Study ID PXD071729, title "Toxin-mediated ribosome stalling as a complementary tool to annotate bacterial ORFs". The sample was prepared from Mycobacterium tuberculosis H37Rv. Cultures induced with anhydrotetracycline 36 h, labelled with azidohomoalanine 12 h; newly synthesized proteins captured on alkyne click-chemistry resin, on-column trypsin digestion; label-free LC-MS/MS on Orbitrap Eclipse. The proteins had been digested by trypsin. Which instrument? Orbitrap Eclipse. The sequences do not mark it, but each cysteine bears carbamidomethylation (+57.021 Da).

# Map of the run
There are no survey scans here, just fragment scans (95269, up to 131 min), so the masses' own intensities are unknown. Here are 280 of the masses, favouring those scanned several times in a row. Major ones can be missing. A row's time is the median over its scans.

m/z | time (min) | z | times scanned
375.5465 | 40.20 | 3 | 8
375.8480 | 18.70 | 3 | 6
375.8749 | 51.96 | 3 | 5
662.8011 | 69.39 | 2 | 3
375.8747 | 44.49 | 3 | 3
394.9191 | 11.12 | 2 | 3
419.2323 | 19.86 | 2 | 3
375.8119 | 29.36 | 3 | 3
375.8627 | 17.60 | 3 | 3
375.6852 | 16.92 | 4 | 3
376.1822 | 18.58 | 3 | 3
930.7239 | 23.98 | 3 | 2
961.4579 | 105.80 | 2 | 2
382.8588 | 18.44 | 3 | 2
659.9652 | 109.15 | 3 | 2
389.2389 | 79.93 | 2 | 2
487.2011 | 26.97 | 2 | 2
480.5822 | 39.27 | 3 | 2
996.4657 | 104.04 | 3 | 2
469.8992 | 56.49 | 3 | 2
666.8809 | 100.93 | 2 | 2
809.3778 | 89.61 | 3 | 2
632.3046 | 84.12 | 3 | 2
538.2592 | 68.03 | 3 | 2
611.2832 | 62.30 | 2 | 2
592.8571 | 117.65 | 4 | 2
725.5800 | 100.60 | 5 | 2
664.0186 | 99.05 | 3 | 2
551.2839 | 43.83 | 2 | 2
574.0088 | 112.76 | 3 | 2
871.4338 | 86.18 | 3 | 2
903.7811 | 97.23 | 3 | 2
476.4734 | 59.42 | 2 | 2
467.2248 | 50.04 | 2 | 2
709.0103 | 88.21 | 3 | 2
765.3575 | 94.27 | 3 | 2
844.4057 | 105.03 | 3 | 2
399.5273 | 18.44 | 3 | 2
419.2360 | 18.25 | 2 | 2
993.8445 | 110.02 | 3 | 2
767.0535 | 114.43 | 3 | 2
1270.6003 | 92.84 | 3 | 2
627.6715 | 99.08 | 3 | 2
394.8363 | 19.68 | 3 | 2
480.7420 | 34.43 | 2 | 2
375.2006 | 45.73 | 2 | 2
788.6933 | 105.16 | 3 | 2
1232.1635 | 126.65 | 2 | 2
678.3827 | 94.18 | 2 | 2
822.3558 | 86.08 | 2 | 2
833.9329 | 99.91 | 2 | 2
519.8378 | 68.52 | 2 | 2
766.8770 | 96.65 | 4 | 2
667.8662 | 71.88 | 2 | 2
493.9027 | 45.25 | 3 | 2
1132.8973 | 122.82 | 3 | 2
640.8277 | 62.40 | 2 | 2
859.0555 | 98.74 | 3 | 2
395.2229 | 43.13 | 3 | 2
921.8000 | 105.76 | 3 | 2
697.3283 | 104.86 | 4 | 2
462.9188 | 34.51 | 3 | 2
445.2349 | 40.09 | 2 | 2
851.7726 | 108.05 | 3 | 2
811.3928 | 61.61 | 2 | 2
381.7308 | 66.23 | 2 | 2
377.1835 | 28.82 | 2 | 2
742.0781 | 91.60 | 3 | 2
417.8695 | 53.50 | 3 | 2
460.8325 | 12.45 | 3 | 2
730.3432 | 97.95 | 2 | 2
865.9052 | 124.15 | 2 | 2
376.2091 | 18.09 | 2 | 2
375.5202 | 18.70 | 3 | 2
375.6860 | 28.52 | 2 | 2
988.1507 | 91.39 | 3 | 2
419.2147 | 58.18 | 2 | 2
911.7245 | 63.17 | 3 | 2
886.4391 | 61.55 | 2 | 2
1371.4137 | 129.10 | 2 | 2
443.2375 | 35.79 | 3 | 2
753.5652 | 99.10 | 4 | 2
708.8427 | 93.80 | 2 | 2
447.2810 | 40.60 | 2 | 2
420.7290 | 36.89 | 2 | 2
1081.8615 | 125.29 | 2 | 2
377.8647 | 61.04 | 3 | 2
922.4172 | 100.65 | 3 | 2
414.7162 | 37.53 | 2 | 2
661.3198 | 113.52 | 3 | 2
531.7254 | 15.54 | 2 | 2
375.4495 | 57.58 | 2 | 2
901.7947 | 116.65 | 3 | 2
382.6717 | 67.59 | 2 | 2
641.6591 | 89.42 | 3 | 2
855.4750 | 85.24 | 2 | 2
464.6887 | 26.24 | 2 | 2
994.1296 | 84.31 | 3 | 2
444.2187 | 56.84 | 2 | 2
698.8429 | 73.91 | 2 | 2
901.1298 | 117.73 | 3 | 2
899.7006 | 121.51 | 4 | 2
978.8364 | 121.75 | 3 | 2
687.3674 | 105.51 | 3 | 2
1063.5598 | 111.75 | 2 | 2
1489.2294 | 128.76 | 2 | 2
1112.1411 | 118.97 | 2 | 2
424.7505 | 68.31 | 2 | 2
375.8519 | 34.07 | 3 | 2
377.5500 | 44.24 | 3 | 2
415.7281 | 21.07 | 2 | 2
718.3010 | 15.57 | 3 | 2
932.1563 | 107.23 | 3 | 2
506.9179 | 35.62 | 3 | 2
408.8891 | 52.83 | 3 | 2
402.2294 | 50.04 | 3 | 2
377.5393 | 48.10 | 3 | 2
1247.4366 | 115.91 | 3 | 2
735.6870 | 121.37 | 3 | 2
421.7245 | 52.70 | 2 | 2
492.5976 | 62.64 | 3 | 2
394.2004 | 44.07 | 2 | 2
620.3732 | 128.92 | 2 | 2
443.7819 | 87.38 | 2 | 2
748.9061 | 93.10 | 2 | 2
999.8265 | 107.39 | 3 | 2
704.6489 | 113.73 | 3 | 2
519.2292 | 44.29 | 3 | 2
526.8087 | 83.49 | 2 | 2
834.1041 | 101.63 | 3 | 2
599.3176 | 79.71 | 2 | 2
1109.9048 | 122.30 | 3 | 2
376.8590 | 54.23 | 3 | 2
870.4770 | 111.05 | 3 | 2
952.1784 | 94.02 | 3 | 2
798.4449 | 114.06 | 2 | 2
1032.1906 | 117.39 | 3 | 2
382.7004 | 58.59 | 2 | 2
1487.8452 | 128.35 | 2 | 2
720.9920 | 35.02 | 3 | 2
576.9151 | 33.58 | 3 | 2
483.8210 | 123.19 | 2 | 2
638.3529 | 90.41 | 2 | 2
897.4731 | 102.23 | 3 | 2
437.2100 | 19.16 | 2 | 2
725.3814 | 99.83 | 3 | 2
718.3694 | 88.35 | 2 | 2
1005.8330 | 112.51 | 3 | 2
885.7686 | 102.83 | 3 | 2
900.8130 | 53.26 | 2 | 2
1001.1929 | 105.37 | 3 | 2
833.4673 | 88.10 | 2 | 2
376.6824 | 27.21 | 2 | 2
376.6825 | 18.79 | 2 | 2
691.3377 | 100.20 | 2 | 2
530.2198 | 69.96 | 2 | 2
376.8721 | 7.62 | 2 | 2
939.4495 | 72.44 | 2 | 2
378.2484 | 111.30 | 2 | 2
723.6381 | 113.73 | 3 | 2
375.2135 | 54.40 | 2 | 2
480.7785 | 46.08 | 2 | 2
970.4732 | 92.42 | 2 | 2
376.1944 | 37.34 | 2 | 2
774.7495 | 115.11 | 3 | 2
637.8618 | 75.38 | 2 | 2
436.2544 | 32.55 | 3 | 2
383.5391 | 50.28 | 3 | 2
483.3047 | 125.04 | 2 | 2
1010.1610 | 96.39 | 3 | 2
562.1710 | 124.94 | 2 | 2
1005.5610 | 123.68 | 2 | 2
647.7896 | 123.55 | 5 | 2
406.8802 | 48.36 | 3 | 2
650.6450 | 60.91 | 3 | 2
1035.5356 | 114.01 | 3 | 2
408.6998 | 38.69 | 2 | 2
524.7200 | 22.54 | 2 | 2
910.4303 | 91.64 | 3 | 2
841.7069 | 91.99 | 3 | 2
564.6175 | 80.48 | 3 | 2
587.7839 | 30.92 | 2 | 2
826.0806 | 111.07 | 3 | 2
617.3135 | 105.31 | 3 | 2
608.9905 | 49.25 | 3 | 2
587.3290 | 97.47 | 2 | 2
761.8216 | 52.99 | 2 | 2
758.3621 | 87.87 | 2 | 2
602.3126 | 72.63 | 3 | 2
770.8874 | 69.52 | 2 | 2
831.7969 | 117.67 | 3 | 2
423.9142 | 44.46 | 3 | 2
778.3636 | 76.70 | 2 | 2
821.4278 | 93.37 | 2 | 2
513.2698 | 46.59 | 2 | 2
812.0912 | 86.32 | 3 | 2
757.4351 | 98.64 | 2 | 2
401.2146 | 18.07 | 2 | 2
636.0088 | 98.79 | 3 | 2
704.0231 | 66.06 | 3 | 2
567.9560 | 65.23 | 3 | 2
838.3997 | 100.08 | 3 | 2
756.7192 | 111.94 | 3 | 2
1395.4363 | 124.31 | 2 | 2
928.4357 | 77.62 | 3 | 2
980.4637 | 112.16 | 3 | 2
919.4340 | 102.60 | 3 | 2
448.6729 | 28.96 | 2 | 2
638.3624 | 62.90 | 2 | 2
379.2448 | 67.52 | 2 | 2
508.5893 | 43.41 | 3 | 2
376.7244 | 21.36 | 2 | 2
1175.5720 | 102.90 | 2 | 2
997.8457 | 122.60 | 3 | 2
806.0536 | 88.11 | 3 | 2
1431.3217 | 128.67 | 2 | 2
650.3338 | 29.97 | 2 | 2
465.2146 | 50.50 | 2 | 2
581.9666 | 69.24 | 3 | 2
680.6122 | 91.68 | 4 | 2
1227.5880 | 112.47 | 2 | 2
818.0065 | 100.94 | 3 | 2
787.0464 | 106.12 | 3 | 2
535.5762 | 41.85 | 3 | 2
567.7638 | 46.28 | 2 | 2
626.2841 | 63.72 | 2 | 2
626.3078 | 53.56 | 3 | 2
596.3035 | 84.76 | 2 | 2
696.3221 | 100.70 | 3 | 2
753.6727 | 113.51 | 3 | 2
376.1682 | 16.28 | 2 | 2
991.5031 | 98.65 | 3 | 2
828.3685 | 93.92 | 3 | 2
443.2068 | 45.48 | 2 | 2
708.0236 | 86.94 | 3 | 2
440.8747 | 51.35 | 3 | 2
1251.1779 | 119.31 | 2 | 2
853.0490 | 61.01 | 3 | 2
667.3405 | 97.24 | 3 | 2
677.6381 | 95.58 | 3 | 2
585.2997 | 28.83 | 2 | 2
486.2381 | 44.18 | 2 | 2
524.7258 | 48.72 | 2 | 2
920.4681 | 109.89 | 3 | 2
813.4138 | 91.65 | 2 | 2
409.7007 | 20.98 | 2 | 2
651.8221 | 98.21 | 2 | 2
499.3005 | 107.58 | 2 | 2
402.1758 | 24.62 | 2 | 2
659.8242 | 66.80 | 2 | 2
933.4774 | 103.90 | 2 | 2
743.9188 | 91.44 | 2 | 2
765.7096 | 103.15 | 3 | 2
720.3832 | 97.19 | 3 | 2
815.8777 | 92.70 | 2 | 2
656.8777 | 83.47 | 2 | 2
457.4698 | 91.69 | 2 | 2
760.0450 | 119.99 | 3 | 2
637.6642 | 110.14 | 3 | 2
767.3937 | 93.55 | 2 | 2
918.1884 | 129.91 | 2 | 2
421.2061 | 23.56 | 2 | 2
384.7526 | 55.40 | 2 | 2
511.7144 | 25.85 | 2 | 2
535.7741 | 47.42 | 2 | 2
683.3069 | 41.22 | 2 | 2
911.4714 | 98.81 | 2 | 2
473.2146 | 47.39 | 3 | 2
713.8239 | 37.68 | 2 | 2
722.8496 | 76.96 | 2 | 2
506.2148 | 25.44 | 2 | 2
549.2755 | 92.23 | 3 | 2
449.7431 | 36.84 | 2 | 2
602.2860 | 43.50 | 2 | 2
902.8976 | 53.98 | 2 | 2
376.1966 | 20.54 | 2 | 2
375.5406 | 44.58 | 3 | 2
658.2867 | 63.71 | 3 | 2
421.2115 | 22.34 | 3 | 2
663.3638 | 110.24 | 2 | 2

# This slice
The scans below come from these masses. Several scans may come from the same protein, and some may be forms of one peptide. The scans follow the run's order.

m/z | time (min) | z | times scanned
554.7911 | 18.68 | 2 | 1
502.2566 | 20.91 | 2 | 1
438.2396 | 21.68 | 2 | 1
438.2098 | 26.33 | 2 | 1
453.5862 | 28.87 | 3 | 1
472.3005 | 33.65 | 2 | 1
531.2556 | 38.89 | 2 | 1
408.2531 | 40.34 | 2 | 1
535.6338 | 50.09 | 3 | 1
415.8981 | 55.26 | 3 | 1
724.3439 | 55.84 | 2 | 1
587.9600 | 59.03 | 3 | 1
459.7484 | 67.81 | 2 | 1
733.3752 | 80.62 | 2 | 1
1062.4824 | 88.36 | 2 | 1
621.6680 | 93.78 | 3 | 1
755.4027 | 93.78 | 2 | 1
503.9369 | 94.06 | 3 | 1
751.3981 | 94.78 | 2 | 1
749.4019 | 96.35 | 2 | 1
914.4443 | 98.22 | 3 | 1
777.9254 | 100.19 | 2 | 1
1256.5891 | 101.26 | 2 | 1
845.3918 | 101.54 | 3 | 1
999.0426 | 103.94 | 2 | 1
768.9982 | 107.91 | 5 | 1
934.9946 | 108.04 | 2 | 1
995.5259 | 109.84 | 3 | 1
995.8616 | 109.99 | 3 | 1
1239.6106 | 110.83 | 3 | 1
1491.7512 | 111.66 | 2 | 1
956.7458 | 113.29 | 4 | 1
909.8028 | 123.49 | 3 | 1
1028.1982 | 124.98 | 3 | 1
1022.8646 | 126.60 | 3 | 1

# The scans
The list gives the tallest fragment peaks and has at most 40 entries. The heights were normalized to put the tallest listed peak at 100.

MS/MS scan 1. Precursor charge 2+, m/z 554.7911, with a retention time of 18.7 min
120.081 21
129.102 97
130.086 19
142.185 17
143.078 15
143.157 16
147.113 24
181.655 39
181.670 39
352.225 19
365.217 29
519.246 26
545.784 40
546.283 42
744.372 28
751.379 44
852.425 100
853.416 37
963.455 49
Best match: KQTGGSGQFAK (fairly confident)
Ions assigned: 120.081 F immonium; 129.102 y1-18; 130.086 y1-17; 147.113 y1; 365.217 y3; 545.784 p-18^2+; 546.283 p-17^2+; 744.372 b8; 751.379 y8; 852.425 y9; 963.455 y10-17

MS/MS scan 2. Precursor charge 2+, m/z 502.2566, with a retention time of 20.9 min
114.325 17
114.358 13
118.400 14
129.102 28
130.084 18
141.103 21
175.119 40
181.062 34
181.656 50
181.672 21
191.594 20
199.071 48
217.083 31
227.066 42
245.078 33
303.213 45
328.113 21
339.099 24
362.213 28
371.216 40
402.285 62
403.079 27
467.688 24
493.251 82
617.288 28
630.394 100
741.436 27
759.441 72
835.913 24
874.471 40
Best match: EDEEVVRK (confident)
Ions assigned: 129.102 y1-18; 217.083 a2; 227.066 b2-18; 245.078 b2; 303.213 y2; 371.216 y6-18^2+; 402.285 y3; 493.251 p-18^2+; 630.394 y5; 741.436 y6-18; 759.441 y6; 874.471 y7

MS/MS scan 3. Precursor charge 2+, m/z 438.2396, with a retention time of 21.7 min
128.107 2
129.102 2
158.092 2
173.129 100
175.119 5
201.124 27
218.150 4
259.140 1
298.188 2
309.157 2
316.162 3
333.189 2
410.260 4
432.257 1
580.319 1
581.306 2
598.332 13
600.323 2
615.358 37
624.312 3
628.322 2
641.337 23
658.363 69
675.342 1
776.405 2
Best match: VWRGETK (leaning)
Ions assigned: 129.102 y1-18; 600.323 a5; 628.322 b5; 776.405 y6

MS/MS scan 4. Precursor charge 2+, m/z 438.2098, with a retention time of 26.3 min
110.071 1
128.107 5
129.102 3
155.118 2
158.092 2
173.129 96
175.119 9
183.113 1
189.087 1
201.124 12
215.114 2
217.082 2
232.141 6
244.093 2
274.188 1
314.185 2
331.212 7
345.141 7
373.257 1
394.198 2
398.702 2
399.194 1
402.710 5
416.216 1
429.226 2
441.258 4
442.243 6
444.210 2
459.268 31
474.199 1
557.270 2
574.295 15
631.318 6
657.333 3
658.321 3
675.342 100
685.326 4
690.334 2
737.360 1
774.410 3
Best match: EDEEVVR (leaning) / HYDAVNR picked at isotope +1 (doubtful)
More than one sequence is compatible with the scan.
Ions assigned, taking the likeliest candidate: 158.092 y1-17; 175.119 y1; 217.082 a2; 274.188 y2; 373.257 y3
Likely interfering peptide: TVTDQVGR (2+, m/z 438.23): 201.124 b2; 232.141 y2; 331.212 y3; 459.268 y4; 574.295 y5; 675.342 y6; 774.410 y7

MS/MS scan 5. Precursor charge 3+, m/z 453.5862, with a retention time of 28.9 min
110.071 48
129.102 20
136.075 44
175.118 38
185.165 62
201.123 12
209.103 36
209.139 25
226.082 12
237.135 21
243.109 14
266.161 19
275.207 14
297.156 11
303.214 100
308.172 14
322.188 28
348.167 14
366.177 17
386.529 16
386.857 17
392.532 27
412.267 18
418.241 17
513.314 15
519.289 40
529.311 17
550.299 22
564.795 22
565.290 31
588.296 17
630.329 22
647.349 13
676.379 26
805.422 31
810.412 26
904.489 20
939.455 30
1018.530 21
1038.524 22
Best match: LVQNVEYTHKK (confident)
Ions assigned: 110.071 H immonium; 129.102 y1-18; 136.075 Y immonium; 185.165 a2; 275.207 y2; 412.267 y3; 513.314 y4; 564.795 y9-18^2+; 565.290 y9-17^2+; 676.379 y5; 805.422 y6; 904.489 y7; 1018.530 y8

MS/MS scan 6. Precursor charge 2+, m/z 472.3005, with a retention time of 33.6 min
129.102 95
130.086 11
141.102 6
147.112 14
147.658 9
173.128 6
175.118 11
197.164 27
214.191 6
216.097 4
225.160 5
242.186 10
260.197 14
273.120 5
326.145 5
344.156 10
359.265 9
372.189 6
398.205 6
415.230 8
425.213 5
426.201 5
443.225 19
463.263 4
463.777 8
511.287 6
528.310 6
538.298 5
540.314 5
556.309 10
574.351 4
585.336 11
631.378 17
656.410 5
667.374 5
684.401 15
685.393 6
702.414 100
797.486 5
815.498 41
Best match: KIAGSQVLK (confident)
Ions assigned: 129.102 y1-18; 130.086 y1-17; 147.112 y1; 214.191 a2; 216.097 int. SQ; 225.160 b2-17; 242.186 b2; 260.197 y2; 273.120 int. GSQ; 344.156 int. AGSQ; 359.265 y3; 372.189 int. GSQV; 574.351 y5; 585.336 b6; 631.378 y6; 656.410 a7; 667.374 b7-17; 684.401 b7; 685.393 y7-17; 702.414 y7; 797.486 b8; 815.498 y8

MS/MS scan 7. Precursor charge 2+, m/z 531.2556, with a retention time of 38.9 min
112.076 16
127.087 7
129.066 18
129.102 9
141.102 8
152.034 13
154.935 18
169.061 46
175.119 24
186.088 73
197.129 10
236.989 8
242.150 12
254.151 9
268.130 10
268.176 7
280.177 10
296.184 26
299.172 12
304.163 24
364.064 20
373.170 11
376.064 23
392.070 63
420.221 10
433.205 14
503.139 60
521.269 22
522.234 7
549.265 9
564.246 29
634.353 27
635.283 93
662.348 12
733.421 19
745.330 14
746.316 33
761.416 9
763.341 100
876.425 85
Best match: GQIQAMEER (confident)
Ions assigned: 169.061 b2-17; 175.119 y1; 186.088 b2; 242.150 int. QI; 299.172 b3; 304.163 y2; 373.170 y6-18^2+; 433.205 y3; 564.246 y4; 635.283 y5; 745.330 y6-18; 746.316 y6-17; 763.341 y6; 876.425 y7

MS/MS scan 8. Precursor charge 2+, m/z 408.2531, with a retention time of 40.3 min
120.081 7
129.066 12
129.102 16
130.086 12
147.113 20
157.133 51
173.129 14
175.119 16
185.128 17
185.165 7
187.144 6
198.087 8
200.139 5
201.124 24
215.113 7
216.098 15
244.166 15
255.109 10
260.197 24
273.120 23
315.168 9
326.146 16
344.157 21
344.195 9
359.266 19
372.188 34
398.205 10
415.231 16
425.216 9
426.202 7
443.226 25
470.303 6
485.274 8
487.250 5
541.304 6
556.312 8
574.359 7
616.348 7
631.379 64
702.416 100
Against scan 6, the neutral mass is about 128.09 Da lighter. Shared peaks include scan 6's y1, y2, y3, y5, y6 and y7. Shifted by that mass: that scan's b7 to 556.312 (b6 here).
Best match: IAGSQVLK (confident)
Ions assigned: 129.066 int. AG; 129.102 y1-18; 130.086 y1-17; 147.113 y1; 157.133 a2; 185.128 b2; 198.087 int. SQ-18; 216.098 int. SQ; 244.166 y4^2+; 255.109 int. GSQ-18; 260.197 y2; 273.120 int. GSQ; 315.168 int. SQV; 344.157 int. AGSQ; 359.266 y3; 372.188 int. GSQV; 470.303 y4-17; 556.312 b6; 574.359 y5; 631.379 y6; 702.416 y7

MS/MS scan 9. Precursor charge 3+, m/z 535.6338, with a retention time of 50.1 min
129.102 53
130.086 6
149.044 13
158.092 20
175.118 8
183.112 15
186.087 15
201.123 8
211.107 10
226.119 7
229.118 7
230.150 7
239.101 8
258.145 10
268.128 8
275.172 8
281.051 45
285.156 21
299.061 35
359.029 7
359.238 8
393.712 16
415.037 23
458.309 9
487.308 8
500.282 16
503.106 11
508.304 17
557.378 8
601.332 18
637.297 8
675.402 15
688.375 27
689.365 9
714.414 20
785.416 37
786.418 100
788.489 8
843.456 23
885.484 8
Best match: TKSDQEKLSLSIQK (fairly confident)
Ions assigned: 129.102 y1-18; 130.086 y1-17; 230.150 b2; 258.145 y2-17; 275.172 y2; 675.402 y6; 688.375 y12^2+; 788.489 y7

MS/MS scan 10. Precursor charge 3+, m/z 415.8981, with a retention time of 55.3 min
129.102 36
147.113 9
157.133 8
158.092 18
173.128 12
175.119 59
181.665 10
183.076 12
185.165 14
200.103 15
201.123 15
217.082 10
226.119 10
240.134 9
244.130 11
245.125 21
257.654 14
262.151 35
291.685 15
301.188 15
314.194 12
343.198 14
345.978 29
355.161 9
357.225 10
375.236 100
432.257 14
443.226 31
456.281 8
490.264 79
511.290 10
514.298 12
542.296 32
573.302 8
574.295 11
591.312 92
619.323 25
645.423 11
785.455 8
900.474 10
Best match: AQKDVLTDLSR (confident)
Ions assigned: 158.092 y1-17; 173.128 int. LS-28; 175.119 y1; 183.076 b2-17; 200.103 b2; 201.123 int. LS; 217.082 int. TD; 244.130 int. KD; 245.125 y2-17; 262.151 y2; 343.198 int. KDV; 357.225 y3-18; 375.236 y3; 443.226 b4; 456.281 int. KDVL; 490.264 y4; 514.298 a5; 542.296 b5; 573.302 y5-18; 591.312 y5; 785.455 y7-18; 900.474 y8-18

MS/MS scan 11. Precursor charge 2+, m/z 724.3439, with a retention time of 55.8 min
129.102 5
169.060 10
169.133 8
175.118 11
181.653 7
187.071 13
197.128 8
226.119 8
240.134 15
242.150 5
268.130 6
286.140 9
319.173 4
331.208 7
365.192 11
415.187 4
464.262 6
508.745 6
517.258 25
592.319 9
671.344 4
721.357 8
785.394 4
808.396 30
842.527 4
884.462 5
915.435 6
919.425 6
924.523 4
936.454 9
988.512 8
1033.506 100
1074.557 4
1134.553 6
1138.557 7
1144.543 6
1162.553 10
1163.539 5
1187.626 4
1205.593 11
Best match: EGVEPQSEQVW[Trp->Kynurenin]R (fairly confident)
Ions assigned: 169.060 b2-18; 175.118 y1; 187.071 b2; 226.119 int. PQ; 268.130 b3-18; 286.140 b3; 365.192 y2; 415.187 b4; 464.262 y3; 508.745 y8-17^2+; 517.258 y8^2+; 592.319 y4; 721.357 y5; 808.396 y6; 919.425 y7-17; 936.454 y7; 1033.506 y8; 1144.543 y9-18; 1162.553 y9

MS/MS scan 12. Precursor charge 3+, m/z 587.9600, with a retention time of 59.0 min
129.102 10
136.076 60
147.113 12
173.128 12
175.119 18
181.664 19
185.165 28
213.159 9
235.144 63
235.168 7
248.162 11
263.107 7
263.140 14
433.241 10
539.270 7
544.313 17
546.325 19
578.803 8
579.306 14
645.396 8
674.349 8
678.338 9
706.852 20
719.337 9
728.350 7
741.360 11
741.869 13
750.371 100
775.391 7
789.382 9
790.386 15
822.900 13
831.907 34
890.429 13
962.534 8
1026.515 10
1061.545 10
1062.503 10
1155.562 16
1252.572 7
Best match: VYSGTVESGSQVINATK and a sodium ion in place of a proton (+21.982 Da), position not fixed by the fragments (fairly confident)
Ions assigned: 129.102 y1-18; 136.076 Y immonium; 147.113 y1; 185.165 int. VI-28; 213.159 int. VI; 235.144 a2; 248.162 y2; 263.140 b2; 433.241 y4; 546.325 y5; 645.396 y6; 678.338 y13^2+; 706.852 y14^2+; 741.360 y15-18^2+; 741.869 y15-17^2+; 750.371 y15^2+; 822.900 y16-18^2+; 831.907 y16^2+; 1155.562 y11

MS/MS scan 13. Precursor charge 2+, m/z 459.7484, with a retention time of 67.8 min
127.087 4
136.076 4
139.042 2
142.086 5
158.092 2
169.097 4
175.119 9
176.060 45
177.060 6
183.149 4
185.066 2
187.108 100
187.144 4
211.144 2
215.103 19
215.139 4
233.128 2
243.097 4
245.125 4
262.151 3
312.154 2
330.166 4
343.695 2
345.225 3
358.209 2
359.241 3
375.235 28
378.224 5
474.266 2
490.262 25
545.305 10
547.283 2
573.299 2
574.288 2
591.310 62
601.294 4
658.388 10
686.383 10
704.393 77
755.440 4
Against scan 10, the neutral mass is about 327.19 Da lighter. Recurring here: that scan's y1, y2, y3, y4 and y5. Moved by the same mass: scan 10's b5 to 215.103 (b2 here).
Best match: DVLTDLSR (confident)
Ions assigned: 158.092 y1-17; 175.119 y1; 187.108 a2; 187.144 int. LT-28; 215.103 b2; 215.139 int. LT; 245.125 y2-17; 262.151 y2; 312.154 int. LTD-18; 330.166 int. LTD; 343.695 y6-18^2+; 358.209 y3-17; 375.235 y3; 490.262 y4; 573.299 y5-18; 574.288 y5-17; 591.310 y5; 686.383 y6-18; 704.393 y6
Likely interfering peptide: YPLADALR (2+, m/z 459.76): 359.241 y3; 474.266 y4; 545.305 y5; 658.388 y6; 755.440 y7

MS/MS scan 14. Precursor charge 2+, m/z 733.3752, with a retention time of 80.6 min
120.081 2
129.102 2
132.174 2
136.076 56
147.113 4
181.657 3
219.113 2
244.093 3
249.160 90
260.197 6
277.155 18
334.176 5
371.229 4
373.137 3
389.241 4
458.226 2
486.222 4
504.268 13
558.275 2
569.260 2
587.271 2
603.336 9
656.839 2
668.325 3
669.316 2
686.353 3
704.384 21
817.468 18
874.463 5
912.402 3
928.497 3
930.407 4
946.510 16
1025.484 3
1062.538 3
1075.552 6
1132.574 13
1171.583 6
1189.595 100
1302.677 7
Best match: YLGGEELTVDEIK (confident)
Ions assigned: 129.102 y1-18; 136.076 Y immonium; 147.113 y1; 244.093 int. GGE; 249.160 a2; 260.197 y2; 277.155 b2; 334.176 b3; 371.229 y3-18; 373.137 int. GGEE; 389.241 y3; 504.268 y4; 558.275 y10-17^2+; 603.336 y5; 704.384 y6; 817.468 y7; 928.497 y8-18; 946.510 y8; 1075.552 y9; 1132.574 y10; 1171.583 y11-18; 1189.595 y11; 1302.677 y12

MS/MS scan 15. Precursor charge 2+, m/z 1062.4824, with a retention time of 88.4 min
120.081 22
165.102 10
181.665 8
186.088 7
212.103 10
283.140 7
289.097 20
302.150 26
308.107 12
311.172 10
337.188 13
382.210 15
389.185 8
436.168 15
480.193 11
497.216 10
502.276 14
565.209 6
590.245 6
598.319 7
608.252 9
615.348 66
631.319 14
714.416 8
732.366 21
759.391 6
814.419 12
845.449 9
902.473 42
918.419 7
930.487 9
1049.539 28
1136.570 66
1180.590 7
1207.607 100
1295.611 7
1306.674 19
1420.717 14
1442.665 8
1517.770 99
Best match: ANYSM[Oxidation]VFDSYSEVPANVSK (fairly confident)
Ions assigned: 120.081 F immonium; 186.088 b2; 565.209 b5-18; 598.319 y6-17; 615.348 y6; 714.416 y7; 930.487 y9; 1180.590 y11; 1295.611 y12; 1442.665 y13
Likely interfering peptide: ATFCQPNVASFGLTEQQAR (2+, m/z 1063.01): 480.193 b4; 502.276 y4; 608.252 b5; 631.319 y5; 732.366 y6; 845.449 y7; 902.473 y8; 918.419 b8; 1049.539 y9; 1136.570 y10; 1207.607 y11; 1306.674 y12; 1420.717 y13; 1517.770 y14

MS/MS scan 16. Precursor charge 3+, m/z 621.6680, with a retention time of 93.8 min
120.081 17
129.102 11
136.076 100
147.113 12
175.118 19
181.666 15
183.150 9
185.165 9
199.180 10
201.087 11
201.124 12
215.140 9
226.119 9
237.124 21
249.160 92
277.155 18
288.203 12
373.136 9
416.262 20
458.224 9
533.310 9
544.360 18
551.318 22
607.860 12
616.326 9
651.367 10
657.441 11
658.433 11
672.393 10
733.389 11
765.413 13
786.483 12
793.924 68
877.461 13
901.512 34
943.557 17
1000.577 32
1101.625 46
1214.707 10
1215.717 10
Against scan 14, the neutral mass is about 397.25 Da heavier. The peaks in common include that scan's b2. Shifted by that mass: scan 14's y1 to 544.360 (y5 here), y2 to 657.441 (y6 here), y3 to 786.483 (y7 here), y4 to 901.512 (y8 here), y5 to 1000.577 (y9 here).
Best match: YLGGEELTVDEIKGAIR (confident)
Ions assigned: 136.076 Y immonium; 175.118 y1; 201.124 int. TV; 215.140 int. LT; 249.160 a2; 277.155 b2; 288.203 y2; 373.136 int. GGEE; 416.262 y4; 544.360 y5; 551.318 y10^2+; 607.860 y11^2+; 657.441 y6; 765.413 y14^2+; 786.483 y7; 793.924 y15^2+; 901.512 y8; 1000.577 y9; 1101.625 y10; 1214.707 y11; 1215.717 y11 M+1

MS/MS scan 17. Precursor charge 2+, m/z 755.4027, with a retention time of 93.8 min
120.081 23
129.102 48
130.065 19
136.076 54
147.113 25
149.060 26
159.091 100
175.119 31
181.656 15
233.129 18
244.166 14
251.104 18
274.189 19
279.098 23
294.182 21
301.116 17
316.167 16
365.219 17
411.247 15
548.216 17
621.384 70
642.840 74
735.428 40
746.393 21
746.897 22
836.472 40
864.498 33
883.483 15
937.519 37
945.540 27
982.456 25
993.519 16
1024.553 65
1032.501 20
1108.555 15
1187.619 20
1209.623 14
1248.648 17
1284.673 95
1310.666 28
Best match: KATTDEPFAALAFK (confident)
Ions assigned: 120.081 F immonium; 129.102 y1-18; 147.113 y1; 294.182 y2; 365.219 y3; 746.393 p-18^2+; 746.897 p-18^2+ M+1; 864.498 y8; 1032.501 b10; 1209.623 y11; 1310.666 y12

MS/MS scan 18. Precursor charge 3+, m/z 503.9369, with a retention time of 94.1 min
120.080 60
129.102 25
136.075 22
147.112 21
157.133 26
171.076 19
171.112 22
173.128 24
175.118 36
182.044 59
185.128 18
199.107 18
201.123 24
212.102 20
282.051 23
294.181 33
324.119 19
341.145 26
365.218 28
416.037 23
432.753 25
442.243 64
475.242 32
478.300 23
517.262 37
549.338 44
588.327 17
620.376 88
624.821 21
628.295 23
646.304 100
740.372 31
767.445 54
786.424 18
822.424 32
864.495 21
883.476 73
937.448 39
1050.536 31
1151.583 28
The same neutral mass as scan 17, in a different charge state and at about the same time. Recurring here: scan 17's y1, y2, y3 and y8.
Best match: KATTDEPFAALAFK (confident)
Ions assigned: 120.080 F immonium; 129.102 y1-18; 147.112 y1; 157.133 int. AL-28; 185.128 int. AL; 294.181 y2; 365.218 y3; 432.753 y8^2+; 478.300 y4; 517.262 b5; 549.338 y5; 620.376 y6; 628.295 b6-18; 646.304 b6; 767.445 y7; 864.495 y8

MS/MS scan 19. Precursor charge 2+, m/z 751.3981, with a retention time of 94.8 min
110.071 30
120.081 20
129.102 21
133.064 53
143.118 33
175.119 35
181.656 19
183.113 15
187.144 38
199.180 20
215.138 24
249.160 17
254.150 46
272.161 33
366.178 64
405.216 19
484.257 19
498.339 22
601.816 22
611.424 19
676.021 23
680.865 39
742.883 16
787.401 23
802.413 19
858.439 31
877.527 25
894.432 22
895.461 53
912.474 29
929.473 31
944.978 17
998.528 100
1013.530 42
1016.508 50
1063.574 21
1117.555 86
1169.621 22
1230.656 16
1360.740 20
Best match: GITITSAATTTFW[Trp->Kynurenin]K (fairly confident)
Ions assigned: 120.081 F immonium; 129.102 y1-18; 143.118 a2; 254.150 b3-18; 272.161 b3; 484.257 y3; 742.883 p-17^2+; 787.401 y6; 858.439 y7; 929.473 y8; 1016.508 y9; 1117.555 y10

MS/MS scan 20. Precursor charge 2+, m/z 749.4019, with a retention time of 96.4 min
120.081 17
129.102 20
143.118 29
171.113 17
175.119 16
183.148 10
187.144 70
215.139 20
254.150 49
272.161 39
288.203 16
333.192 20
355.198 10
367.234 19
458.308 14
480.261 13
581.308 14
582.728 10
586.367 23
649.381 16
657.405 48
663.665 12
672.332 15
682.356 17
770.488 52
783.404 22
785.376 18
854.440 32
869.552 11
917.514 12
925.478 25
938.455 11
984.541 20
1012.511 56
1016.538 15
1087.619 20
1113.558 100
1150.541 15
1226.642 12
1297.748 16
Against scan 19, the neutral mass is about 3.99 Da lighter. Shared peaks include that scan's b3. Shifted by that mass: that scan's y3 to 480.261, y6 to 783.404, y7 to 854.440, y8 to 925.478, y9 to 1012.511.
Best match: GITITSAATTTFWK (confident)
Ions assigned: 120.081 F immonium; 129.102 y1-18; 143.118 a2; 171.113 b2; 187.144 int. IT-28; 215.139 int. IT; 254.150 b3-18; 272.161 b3; 333.192 y2; 367.234 b4-18; 480.261 y3; 581.308 y4; 682.356 y5; 783.404 y6; 854.440 y7; 925.478 y8; 1012.511 y9; 1113.558 y10; 1226.642 y11

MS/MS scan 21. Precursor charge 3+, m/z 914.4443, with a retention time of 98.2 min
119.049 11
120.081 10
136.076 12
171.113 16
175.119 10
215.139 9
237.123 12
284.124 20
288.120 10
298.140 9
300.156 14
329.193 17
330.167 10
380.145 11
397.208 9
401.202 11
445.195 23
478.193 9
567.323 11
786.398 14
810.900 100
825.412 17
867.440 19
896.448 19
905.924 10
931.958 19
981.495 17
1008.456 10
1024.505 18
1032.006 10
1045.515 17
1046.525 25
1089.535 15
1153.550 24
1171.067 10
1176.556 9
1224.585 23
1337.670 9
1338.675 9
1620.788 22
Best match: LGETYDTVEIPADLAEQAEEYRTK (confident)
Ions assigned: 136.076 Y immonium; 171.113 b2; 284.124 int. PAD; 288.120 int. GET; 300.156 b3; 330.167 int. TVE; 380.145 int. TYD; 397.208 int. IPAD; 401.202 b4; 445.195 int. DTVE; 567.323 y4; 810.900 y14^2+; 825.412 y6; 867.440 y15^2+; 896.448 y7; 931.958 y16^2+; 981.495 y17^2+; 1008.456 b9; 1024.505 y8; 1032.006 y18^2+; 1089.535 y19^2+; 1153.550 y9; 1171.067 y20^2+; 1224.585 y10; 1337.670 y11; 1338.675 y11 M+1; 1620.788 y14

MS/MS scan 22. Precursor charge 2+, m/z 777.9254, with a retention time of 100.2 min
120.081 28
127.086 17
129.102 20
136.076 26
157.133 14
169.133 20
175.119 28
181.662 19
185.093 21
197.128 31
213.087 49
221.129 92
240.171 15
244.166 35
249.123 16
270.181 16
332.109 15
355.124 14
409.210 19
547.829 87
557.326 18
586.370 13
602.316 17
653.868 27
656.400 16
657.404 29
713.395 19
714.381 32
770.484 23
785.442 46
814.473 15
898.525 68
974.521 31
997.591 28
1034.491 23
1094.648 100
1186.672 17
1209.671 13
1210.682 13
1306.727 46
Best match: TFPDPVIEVAIEPK (confident)
Ions assigned: 120.081 F immonium; 129.102 y1-18; 169.133 int. PV-28; 185.093 int. PD-28; 197.128 int. PV; 213.087 int. PD; 221.129 a2; 244.166 y2; 249.123 b2; 409.210 int. PDPV; 547.829 y10^2+; 557.326 y5; 653.868 y12^2+; 656.400 y6; 785.442 y7; 898.525 y8; 997.591 y9; 1094.648 y10; 1209.671 y11; 1210.682 y11 M+1; 1306.727 y12

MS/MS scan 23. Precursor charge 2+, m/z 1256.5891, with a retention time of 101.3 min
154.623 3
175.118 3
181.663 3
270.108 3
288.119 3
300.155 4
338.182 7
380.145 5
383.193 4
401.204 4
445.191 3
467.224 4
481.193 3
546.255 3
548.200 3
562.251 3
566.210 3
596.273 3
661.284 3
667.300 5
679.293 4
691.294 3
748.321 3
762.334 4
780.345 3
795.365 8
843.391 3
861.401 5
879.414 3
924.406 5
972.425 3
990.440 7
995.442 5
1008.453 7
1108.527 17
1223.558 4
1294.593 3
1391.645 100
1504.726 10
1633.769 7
Compared with scan 21, this peptide measures about 229.15 Da lighter. The peaks in common include that scan's b3, b4 and b9. Shifted by that mass: that scan's y4 to 338.182 (y2 here), y6 to 596.273 (y4 here), y7 to 667.300 (y5 here), y8 to 795.365 (y6 here), y9 to 924.406 (y7 here).
Best match: LGETYDTVEIPADLAEQAEEYR (confident)
Ions assigned: 175.118 y1; 270.108 int. GET-18; 288.119 int. GET; 300.155 b3; 338.182 y2; 380.145 int. TYD; 383.193 b4-18; 401.204 b4; 445.191 int. DTVE; 467.224 y3; 481.193 int. TYDT; 546.255 b5-18; 596.273 y4; 661.284 b6-18; 667.300 y5; 679.293 b6; 762.334 b7-18; 780.345 b7; 795.365 y6; 861.401 b8-18; 879.414 b8; 924.406 y7; 990.440 b9-18; 995.442 y8; 1008.453 b9; 1108.527 y9; 1223.558 y10; 1294.593 y11; 1391.645 y12; 1504.726 y13; 1633.769 y14

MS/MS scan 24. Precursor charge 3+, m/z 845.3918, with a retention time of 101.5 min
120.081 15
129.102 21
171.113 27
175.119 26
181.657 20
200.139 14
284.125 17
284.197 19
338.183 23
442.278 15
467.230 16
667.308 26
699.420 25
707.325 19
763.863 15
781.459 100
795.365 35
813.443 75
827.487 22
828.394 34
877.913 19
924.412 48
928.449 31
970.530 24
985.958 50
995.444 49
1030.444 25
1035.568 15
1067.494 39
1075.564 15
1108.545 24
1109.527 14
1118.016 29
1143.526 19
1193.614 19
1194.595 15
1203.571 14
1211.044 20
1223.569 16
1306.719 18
Compared with scan 23, the neutral mass is about 21.99 Da heavier. Recurring here: that scan's y2, y3, y5, y6, y7, y8, y9 and y10. Moved by the same mass: that scan's b9 to 1030.444.
Best match: LGETYDTVEIPADLAEQAEEYR with a sodium ion in place of a proton (+21.982 Da) (unlocalised) (fairly confident)
Ions assigned: 171.113 b2; 175.119 y1; 284.125 int. PAD; 338.183 y2; 467.230 y3; 667.308 y5; 795.365 y6; 828.394 y14^2+; 877.913 y15^2+; 924.412 y7; 928.449 y16^2+; 985.958 y17^2+; 995.444 y8; 1030.444 b9; 1067.494 y18^2+; 1108.545 y9; 1118.016 y19^2+; 1143.526 b10; 1211.044 y21^2+; 1223.569 y10

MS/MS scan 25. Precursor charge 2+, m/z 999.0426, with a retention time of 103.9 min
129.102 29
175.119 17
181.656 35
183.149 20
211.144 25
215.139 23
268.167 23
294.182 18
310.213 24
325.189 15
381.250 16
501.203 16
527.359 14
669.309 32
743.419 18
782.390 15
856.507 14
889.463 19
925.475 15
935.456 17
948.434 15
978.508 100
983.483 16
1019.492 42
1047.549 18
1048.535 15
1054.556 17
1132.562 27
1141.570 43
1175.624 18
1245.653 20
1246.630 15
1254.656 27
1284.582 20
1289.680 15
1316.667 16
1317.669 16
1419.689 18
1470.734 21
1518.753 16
Best match: KLTIASEIYPVLCGSAFK (fairly confident)
Ions assigned: 129.102 y1-18; 294.182 y2; 310.213 int. PVL; 527.359 b5; 669.309 y6; 743.419 b7; 782.390 y7; 856.507 b8; 978.508 y9; 1141.570 y10; 1254.656 y11; 1470.734 y13

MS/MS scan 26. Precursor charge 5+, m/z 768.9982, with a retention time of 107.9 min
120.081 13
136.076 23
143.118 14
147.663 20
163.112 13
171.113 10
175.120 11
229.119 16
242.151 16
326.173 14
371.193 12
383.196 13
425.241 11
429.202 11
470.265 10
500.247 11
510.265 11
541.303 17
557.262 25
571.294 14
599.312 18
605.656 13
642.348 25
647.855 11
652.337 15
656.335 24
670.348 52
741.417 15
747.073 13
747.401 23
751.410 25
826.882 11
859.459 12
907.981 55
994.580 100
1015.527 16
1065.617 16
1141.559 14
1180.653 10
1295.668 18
Best match: GVQPM[Oxidation]LDAVVDYLPSPLDVPPAIGHAPAKEDEEVVR picked at isotope +1 (tentative)
Ions assigned: 136.076 Y immonium; 175.120 y1; 429.202 y7-18^2+; 605.656 y17^3+; 747.073 y21^3+; 747.401 y21^3+ M+1; 859.459 y16^2+; 907.981 y17^2+; 1141.559 b11

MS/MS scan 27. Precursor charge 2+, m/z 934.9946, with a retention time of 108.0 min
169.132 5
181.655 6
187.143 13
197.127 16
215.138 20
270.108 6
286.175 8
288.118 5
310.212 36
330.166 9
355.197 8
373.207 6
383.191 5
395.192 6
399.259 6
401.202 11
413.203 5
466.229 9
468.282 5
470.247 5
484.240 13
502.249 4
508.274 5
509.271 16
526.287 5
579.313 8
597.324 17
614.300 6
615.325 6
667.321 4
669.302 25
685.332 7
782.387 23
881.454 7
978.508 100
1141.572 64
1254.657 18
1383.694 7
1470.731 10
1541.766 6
Against scan 25, this peptide measures about 128.10 Da lighter. Recurring here: scan 25's y6, y7, y9, y10, y11 and y13. Moved by the same mass: scan 25's b5 to 399.259 (b4 here).
Best match: LTIASEIYPVLCGSAFK (confident)
Ions assigned: 187.143 a2; 197.127 b2-18; 215.138 b2; 270.108 int. ASE-18; 286.175 int. TIA; 288.118 int. ASE; 310.212 b3-18; 330.166 int. SEI; 373.207 int. TIAS; 399.259 b4; 401.202 int. IASE; 468.282 b5-18; 470.247 int. PVLC; 509.271 y5; 597.324 b6-18; 614.300 int. PVLCGS; 669.302 y6; 782.387 y7; 881.454 y8; 978.508 y9; 1141.572 y10; 1254.657 y11; 1383.694 y12; 1470.731 y13; 1541.766 y14

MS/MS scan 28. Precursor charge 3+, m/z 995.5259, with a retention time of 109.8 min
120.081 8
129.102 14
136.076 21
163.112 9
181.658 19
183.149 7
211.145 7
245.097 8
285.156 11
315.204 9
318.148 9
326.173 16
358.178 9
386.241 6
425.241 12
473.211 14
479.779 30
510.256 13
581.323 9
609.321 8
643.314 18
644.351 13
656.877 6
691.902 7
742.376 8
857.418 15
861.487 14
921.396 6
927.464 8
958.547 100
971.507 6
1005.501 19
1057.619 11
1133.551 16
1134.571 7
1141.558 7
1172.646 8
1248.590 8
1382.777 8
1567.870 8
Best match: GVQPM[Oxidation]LDAVVDYLPSPLDVPPAIGHAPAK picked at isotope +1 (fairly confident)
Ions assigned: 129.102 a2; 136.076 Y immonium; 183.149 int. LP-28; 211.145 int. LP; 245.097 int. PM[Oxidation]; 285.156 b3; 315.204 y3; 326.173 int. PLD; 358.178 int. PM[Oxidation]L; 386.241 y4; 425.241 int. PLDV; 473.211 int. PM[Oxidation]LD; 479.779 y10^2+; 510.256 int. PSPLD; 643.314 int. PM[Oxidation]LDAV; 927.464 b9; 958.547 y10; 1057.619 y11; 1141.558 b11; 1172.646 y12; 1382.777 y14

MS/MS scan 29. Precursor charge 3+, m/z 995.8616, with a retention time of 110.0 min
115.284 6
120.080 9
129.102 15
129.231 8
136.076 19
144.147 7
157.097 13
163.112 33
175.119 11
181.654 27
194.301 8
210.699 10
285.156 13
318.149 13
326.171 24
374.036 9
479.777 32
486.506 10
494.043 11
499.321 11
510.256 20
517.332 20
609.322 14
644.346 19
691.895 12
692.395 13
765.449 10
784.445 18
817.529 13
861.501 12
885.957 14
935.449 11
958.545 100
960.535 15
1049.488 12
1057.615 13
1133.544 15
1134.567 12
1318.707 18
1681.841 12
Best match: GVQPM[Oxidation]LDAVVDYLPSPLDVPPAIGHAPAK picked at isotope +2 (tentative)
Ions assigned: 129.102 a2; 136.076 Y immonium; 157.097 b2; 285.156 b3; 326.171 int. PLD; 479.777 y10^2+; 510.256 int. PSPLD; 609.322 int. PSPLDV; 691.895 y14^2+; 692.395 y14^2+ M+1; 861.501 y9; 958.545 y10; 1057.615 y11

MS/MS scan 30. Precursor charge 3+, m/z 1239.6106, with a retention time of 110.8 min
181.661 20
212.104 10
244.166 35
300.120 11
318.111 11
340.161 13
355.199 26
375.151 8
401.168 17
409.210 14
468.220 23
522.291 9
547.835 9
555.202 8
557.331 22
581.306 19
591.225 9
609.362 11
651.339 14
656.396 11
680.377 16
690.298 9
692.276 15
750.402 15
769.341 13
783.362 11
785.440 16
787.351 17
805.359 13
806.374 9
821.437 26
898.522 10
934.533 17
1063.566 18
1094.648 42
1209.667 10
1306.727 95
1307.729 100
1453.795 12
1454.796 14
Compared with scan 22, the neutral mass is about 2161.97 Da heavier. Recurring here: that scan's y2, y5, y6, y7, y8, y10, y11 and y12.
Best match: DTTTGDTLSDPNQQIVLESM[Oxidation]TFPDPVIEVAIEPK (fairly confident)
Ions assigned: 212.104 int. PN; 244.166 y2; 300.120 b3-18; 340.161 int. PNQ; 355.199 y3-18; 375.151 int. TTGD; 401.168 b4-18; 409.210 int. PDPV; 468.220 int. PNQQ; 522.291 int. PDPVI; 557.331 y5; 581.306 int. PNQQI; 591.225 b6; 609.362 int. PVIEVA; 651.339 int. PDPVIE; 656.396 y6; 680.377 int. PNQQIV; 692.276 b7; 785.440 y7; 787.351 b8-18; 805.359 b8; 898.522 y8; 1094.648 y10; 1209.667 y11; 1306.727 y12; 1307.729 y12 M+1; 1453.795 y13; 1454.796 y13 M+1

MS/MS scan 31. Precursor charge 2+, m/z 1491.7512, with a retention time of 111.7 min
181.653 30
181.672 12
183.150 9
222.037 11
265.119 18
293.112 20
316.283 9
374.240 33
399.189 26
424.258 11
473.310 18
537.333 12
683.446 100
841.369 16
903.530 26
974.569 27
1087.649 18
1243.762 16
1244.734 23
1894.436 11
Best match: EYIPSVDAGAQDAMQYGVLAGYPLVNLK (fairly confident)
Ions assigned: 265.119 a2; 293.112 b2; 374.240 y3; 399.189 int. PSVD; 424.258 int. PLVN; 473.310 y4; 683.446 y6; 903.530 y8; 974.569 y9; 1087.649 y10

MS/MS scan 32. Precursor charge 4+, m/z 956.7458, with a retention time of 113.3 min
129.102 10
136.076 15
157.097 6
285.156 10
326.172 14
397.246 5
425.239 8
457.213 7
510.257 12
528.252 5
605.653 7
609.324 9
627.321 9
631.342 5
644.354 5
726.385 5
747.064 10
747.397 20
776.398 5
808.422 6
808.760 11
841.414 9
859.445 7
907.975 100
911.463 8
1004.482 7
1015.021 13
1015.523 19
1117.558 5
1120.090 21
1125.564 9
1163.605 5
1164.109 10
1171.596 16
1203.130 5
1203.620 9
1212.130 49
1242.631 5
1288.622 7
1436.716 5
Best match: GVQPMLDAVVDYLPSPLDVPPAIGHAPAKEDEEVVR (fairly confident)
Ions assigned: 129.102 a2; 136.076 Y immonium; 157.097 b2; 285.156 b3; 326.172 int. PLD; 425.239 int. PLDV; 457.213 int. PMLD; 510.257 int. PSPLD; 528.252 int. PMLDA; 605.653 y17^3+; 609.324 int. PSPLDV; 627.321 int. PMLDAV; 631.342 y5; 747.064 y21^3+; 747.397 y21^3+ M+1; 808.422 y23^3+; 808.760 y23^3+ M+1; 859.445 y16^2+; 907.975 y17^2+; 911.463 b9; 1015.021 y19^2+; 1015.523 y19^2+ M+1; 1120.090 y21^2+; 1125.564 b11; 1163.605 y22^2+; 1164.109 y22^2+ M+1; 1171.596 y10; 1203.130 y23-18^2+; 1203.620 y23-17^2+; 1212.130 y23^2+; 1242.631 y11; 1288.622 b12; 1436.716 y13

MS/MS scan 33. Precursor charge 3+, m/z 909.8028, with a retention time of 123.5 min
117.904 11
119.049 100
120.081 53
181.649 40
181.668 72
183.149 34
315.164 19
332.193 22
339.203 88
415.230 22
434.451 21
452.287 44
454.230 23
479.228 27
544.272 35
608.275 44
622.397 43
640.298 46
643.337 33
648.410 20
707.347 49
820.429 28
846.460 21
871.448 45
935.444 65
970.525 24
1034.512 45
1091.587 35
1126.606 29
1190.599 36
Best match: AVPIQLPVGAEADFEGVVDLVEM[Oxidation]NAK (fairly confident)
Ions assigned: 120.081 F immonium; 315.164 y3-17; 332.193 y3; 339.203 int. PIQ; 415.230 y4-64; 452.287 int. PIQL; 454.230 int. PVGAE; 479.228 y4; 544.272 y5-64; 608.275 y5; 622.397 b6; 643.337 y6-64; 648.410 int. PIQLPV; 707.347 y6; 820.429 y7; 871.448 y8-64; 935.444 y8; 970.525 y9-64; 1034.512 y9; 1126.606 y11-64; 1190.599 y11

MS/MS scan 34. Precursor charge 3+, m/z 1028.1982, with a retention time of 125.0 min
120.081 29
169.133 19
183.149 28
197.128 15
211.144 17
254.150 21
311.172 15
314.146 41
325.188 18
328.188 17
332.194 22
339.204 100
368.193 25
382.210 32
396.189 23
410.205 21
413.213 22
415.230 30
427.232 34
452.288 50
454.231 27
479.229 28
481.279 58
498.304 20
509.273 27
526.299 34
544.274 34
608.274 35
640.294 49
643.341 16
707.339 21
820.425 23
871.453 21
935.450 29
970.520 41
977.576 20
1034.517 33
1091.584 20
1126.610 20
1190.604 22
Against scan 33, the neutral mass is about 355.19 Da heavier. Shared peaks include scan 33's y3, y4, y5, y6, y7, y8, y9 and y11. Shifted by that mass: scan 33's b6 to 977.576 (b10 here).
Best match: LGANAVPIQLPVGAEADFEGVVDLVEM[Oxidation]NAK (fairly confident)
Ions assigned: 120.081 F immonium; 254.150 int. PVG; 314.146 int. GANA; 325.188 int. PVGA; 328.188 int. VDL; 332.194 y3; 339.204 int. PIQ; 382.210 int. NAVP; 410.205 b5-17; 415.230 y4-64; 427.232 b5; 452.288 int. PIQL; 454.231 int. PVGAE; 479.229 y4; 498.304 a6; 509.273 b6-17; 526.299 b6; 544.274 y5-64; 608.274 y5; 643.341 y6-64; 707.339 y6; 820.425 y7; 871.453 y8-64; 935.450 y8; 970.520 y9-64; 977.576 b10; 1034.517 y9; 1126.610 y11-64; 1190.604 y11

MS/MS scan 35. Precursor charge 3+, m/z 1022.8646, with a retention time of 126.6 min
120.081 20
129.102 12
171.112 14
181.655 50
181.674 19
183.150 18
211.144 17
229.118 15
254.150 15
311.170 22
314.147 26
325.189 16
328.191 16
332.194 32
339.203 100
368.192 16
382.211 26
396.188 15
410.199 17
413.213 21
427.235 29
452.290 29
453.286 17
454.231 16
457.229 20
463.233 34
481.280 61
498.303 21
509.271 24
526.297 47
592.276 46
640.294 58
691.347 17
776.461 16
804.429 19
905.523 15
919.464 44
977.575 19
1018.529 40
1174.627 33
Against scan 34, the neutral mass is about 16.00 Da lighter. The peaks in common include that scan's b5, b6, b10 and y3. Moved by the same mass: that scan's y4 to 463.233, y5 to 592.276, y6 to 691.347, y7 to 804.429, y8 to 919.464.
Best match: LGANAVPIQLPVGAEADFEGVVDLVEMNAK (fairly confident)
Ions assigned: 120.081 F immonium; 129.102 y1-18; 171.112 b2; 254.150 int. PVG; 314.147 int. GANA; 325.189 int. PVGA; 332.194 y3; 339.203 int. PIQ; 382.211 int. NAVP; 410.199 b5-17; 427.235 b5; 452.290 int. PIQL; 454.231 int. PVGAE; 457.229 int. DLVE; 463.233 y4; 498.303 a6; 509.271 b6-17; 526.297 b6; 592.276 y5; 691.347 y6; 804.429 y7; 919.464 y8; 977.575 b10; 1018.529 y9; 1174.627 y11

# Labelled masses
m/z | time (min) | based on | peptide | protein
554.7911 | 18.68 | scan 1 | KQTGGSGQFAK | fusA
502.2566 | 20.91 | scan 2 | EDEEVVRK | fusA
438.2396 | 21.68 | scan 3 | VWRGETK (uncertain) | fusA, if the peptide is right
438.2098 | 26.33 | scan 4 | EDEEVVR (uncertain) | fusA, if the peptide is right
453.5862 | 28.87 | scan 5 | LVQNVEYTHKK | fusA
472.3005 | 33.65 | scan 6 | KIAGSQVLK | fusA
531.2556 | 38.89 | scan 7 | GQIQAMEER | fusA
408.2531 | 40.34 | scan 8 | IAGSQVLK | fusA
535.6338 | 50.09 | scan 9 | TKSDQEKLSLSIQK | fusA
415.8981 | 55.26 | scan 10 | AQKDVLTDLSR | fusA
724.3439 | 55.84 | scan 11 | EGVEPQSEQVW[Trp->Kynurenin]R | fusA
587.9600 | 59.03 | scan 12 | VYSGTVESGSQVINATK with a sodium ion in place of a proton (+21.982 Da); the site is not settled | fusA
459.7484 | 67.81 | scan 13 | DVLTDLSR | fusA
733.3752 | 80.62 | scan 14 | YLGGEELTVDEIK | fusA
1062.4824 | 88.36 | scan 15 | ANYSM[Oxidation]VFDSYSEVPANVSK | fusA
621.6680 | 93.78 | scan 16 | YLGGEELTVDEIKGAIR | fusA
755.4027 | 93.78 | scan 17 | KATTDEPFAALAFK | fusA
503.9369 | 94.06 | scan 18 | KATTDEPFAALAFK | fusA
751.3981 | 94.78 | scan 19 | GITITSAATTTFW[Trp->Kynurenin]K | fusA
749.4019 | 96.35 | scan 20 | GITITSAATTTFWK | fusA
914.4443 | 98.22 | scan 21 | LGETYDTVEIPADLAEQAEEYRTK | fusA
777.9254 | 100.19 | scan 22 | TFPDPVIEVAIEPK | fusA
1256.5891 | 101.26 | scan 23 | LGETYDTVEIPADLAEQAEEYR | fusA
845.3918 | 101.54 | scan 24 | LGETYDTVEIPADLAEQAEEYR and a sodium ion in place of a proton (+21.982 Da), position not fixed by the fragments | fusA
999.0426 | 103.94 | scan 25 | KLTIASEIYPVLCGSAFK | fusA
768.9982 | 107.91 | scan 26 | GVQPM[Oxidation]LDAVVDYLPSPLDVPPAIGHAPAKEDEEVVR picked at isotope +1 (uncertain) | fusA, if the peptide is right
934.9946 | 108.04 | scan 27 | LTIASEIYPVLCGSAFK | fusA
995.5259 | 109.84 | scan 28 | GVQPM[Oxidation]LDAVVDYLPSPLDVPPAIGHAPAK picked at isotope +1 | fusA
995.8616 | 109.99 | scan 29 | GVQPM[Oxidation]LDAVVDYLPSPLDVPPAIGHAPAK picked at isotope +2 (uncertain) | fusA, if the peptide is right
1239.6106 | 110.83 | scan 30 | DTTTGDTLSDPNQQIVLESM[Oxidation]TFPDPVIEVAIEPK | fusA
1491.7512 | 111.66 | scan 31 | EYIPSVDAGAQDAMQYGVLAGYPLVNLK | fusA
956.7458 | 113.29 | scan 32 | GVQPMLDAVVDYLPSPLDVPPAIGHAPAKEDEEVVR | fusA
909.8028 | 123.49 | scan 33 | AVPIQLPVGAEADFEGVVDLVEM[Oxidation]NAK | fusA
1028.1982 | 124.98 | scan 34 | LGANAVPIQLPVGAEADFEGVVDLVEM[Oxidation]NAK | fusA
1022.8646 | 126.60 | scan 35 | LGANAVPIQLPVGAEADFEGVVDLVEMNAK | fusA

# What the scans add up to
- Scans 1, 2, 5, 6, 7, 8, 9, 10, 11, 12, 13, 14, 15, 16, 17, 18, 19, 20, 21, 22, 23, 24, 25, 27, 28, 30, 31, 32, 33, 34 and 35: 27 peptides of Elongation factor G (fusA, P9WNM7). These scans cover residues 2-12, 63-76, 113-124, 158-187, 195-218, 234-268, 271-320, 335-351, 387-434, 494-514, 544-571, 590-598, 636-644 and 674-692 of its 701 residues. Scans 3, 4, 26 and 29 may belong here too.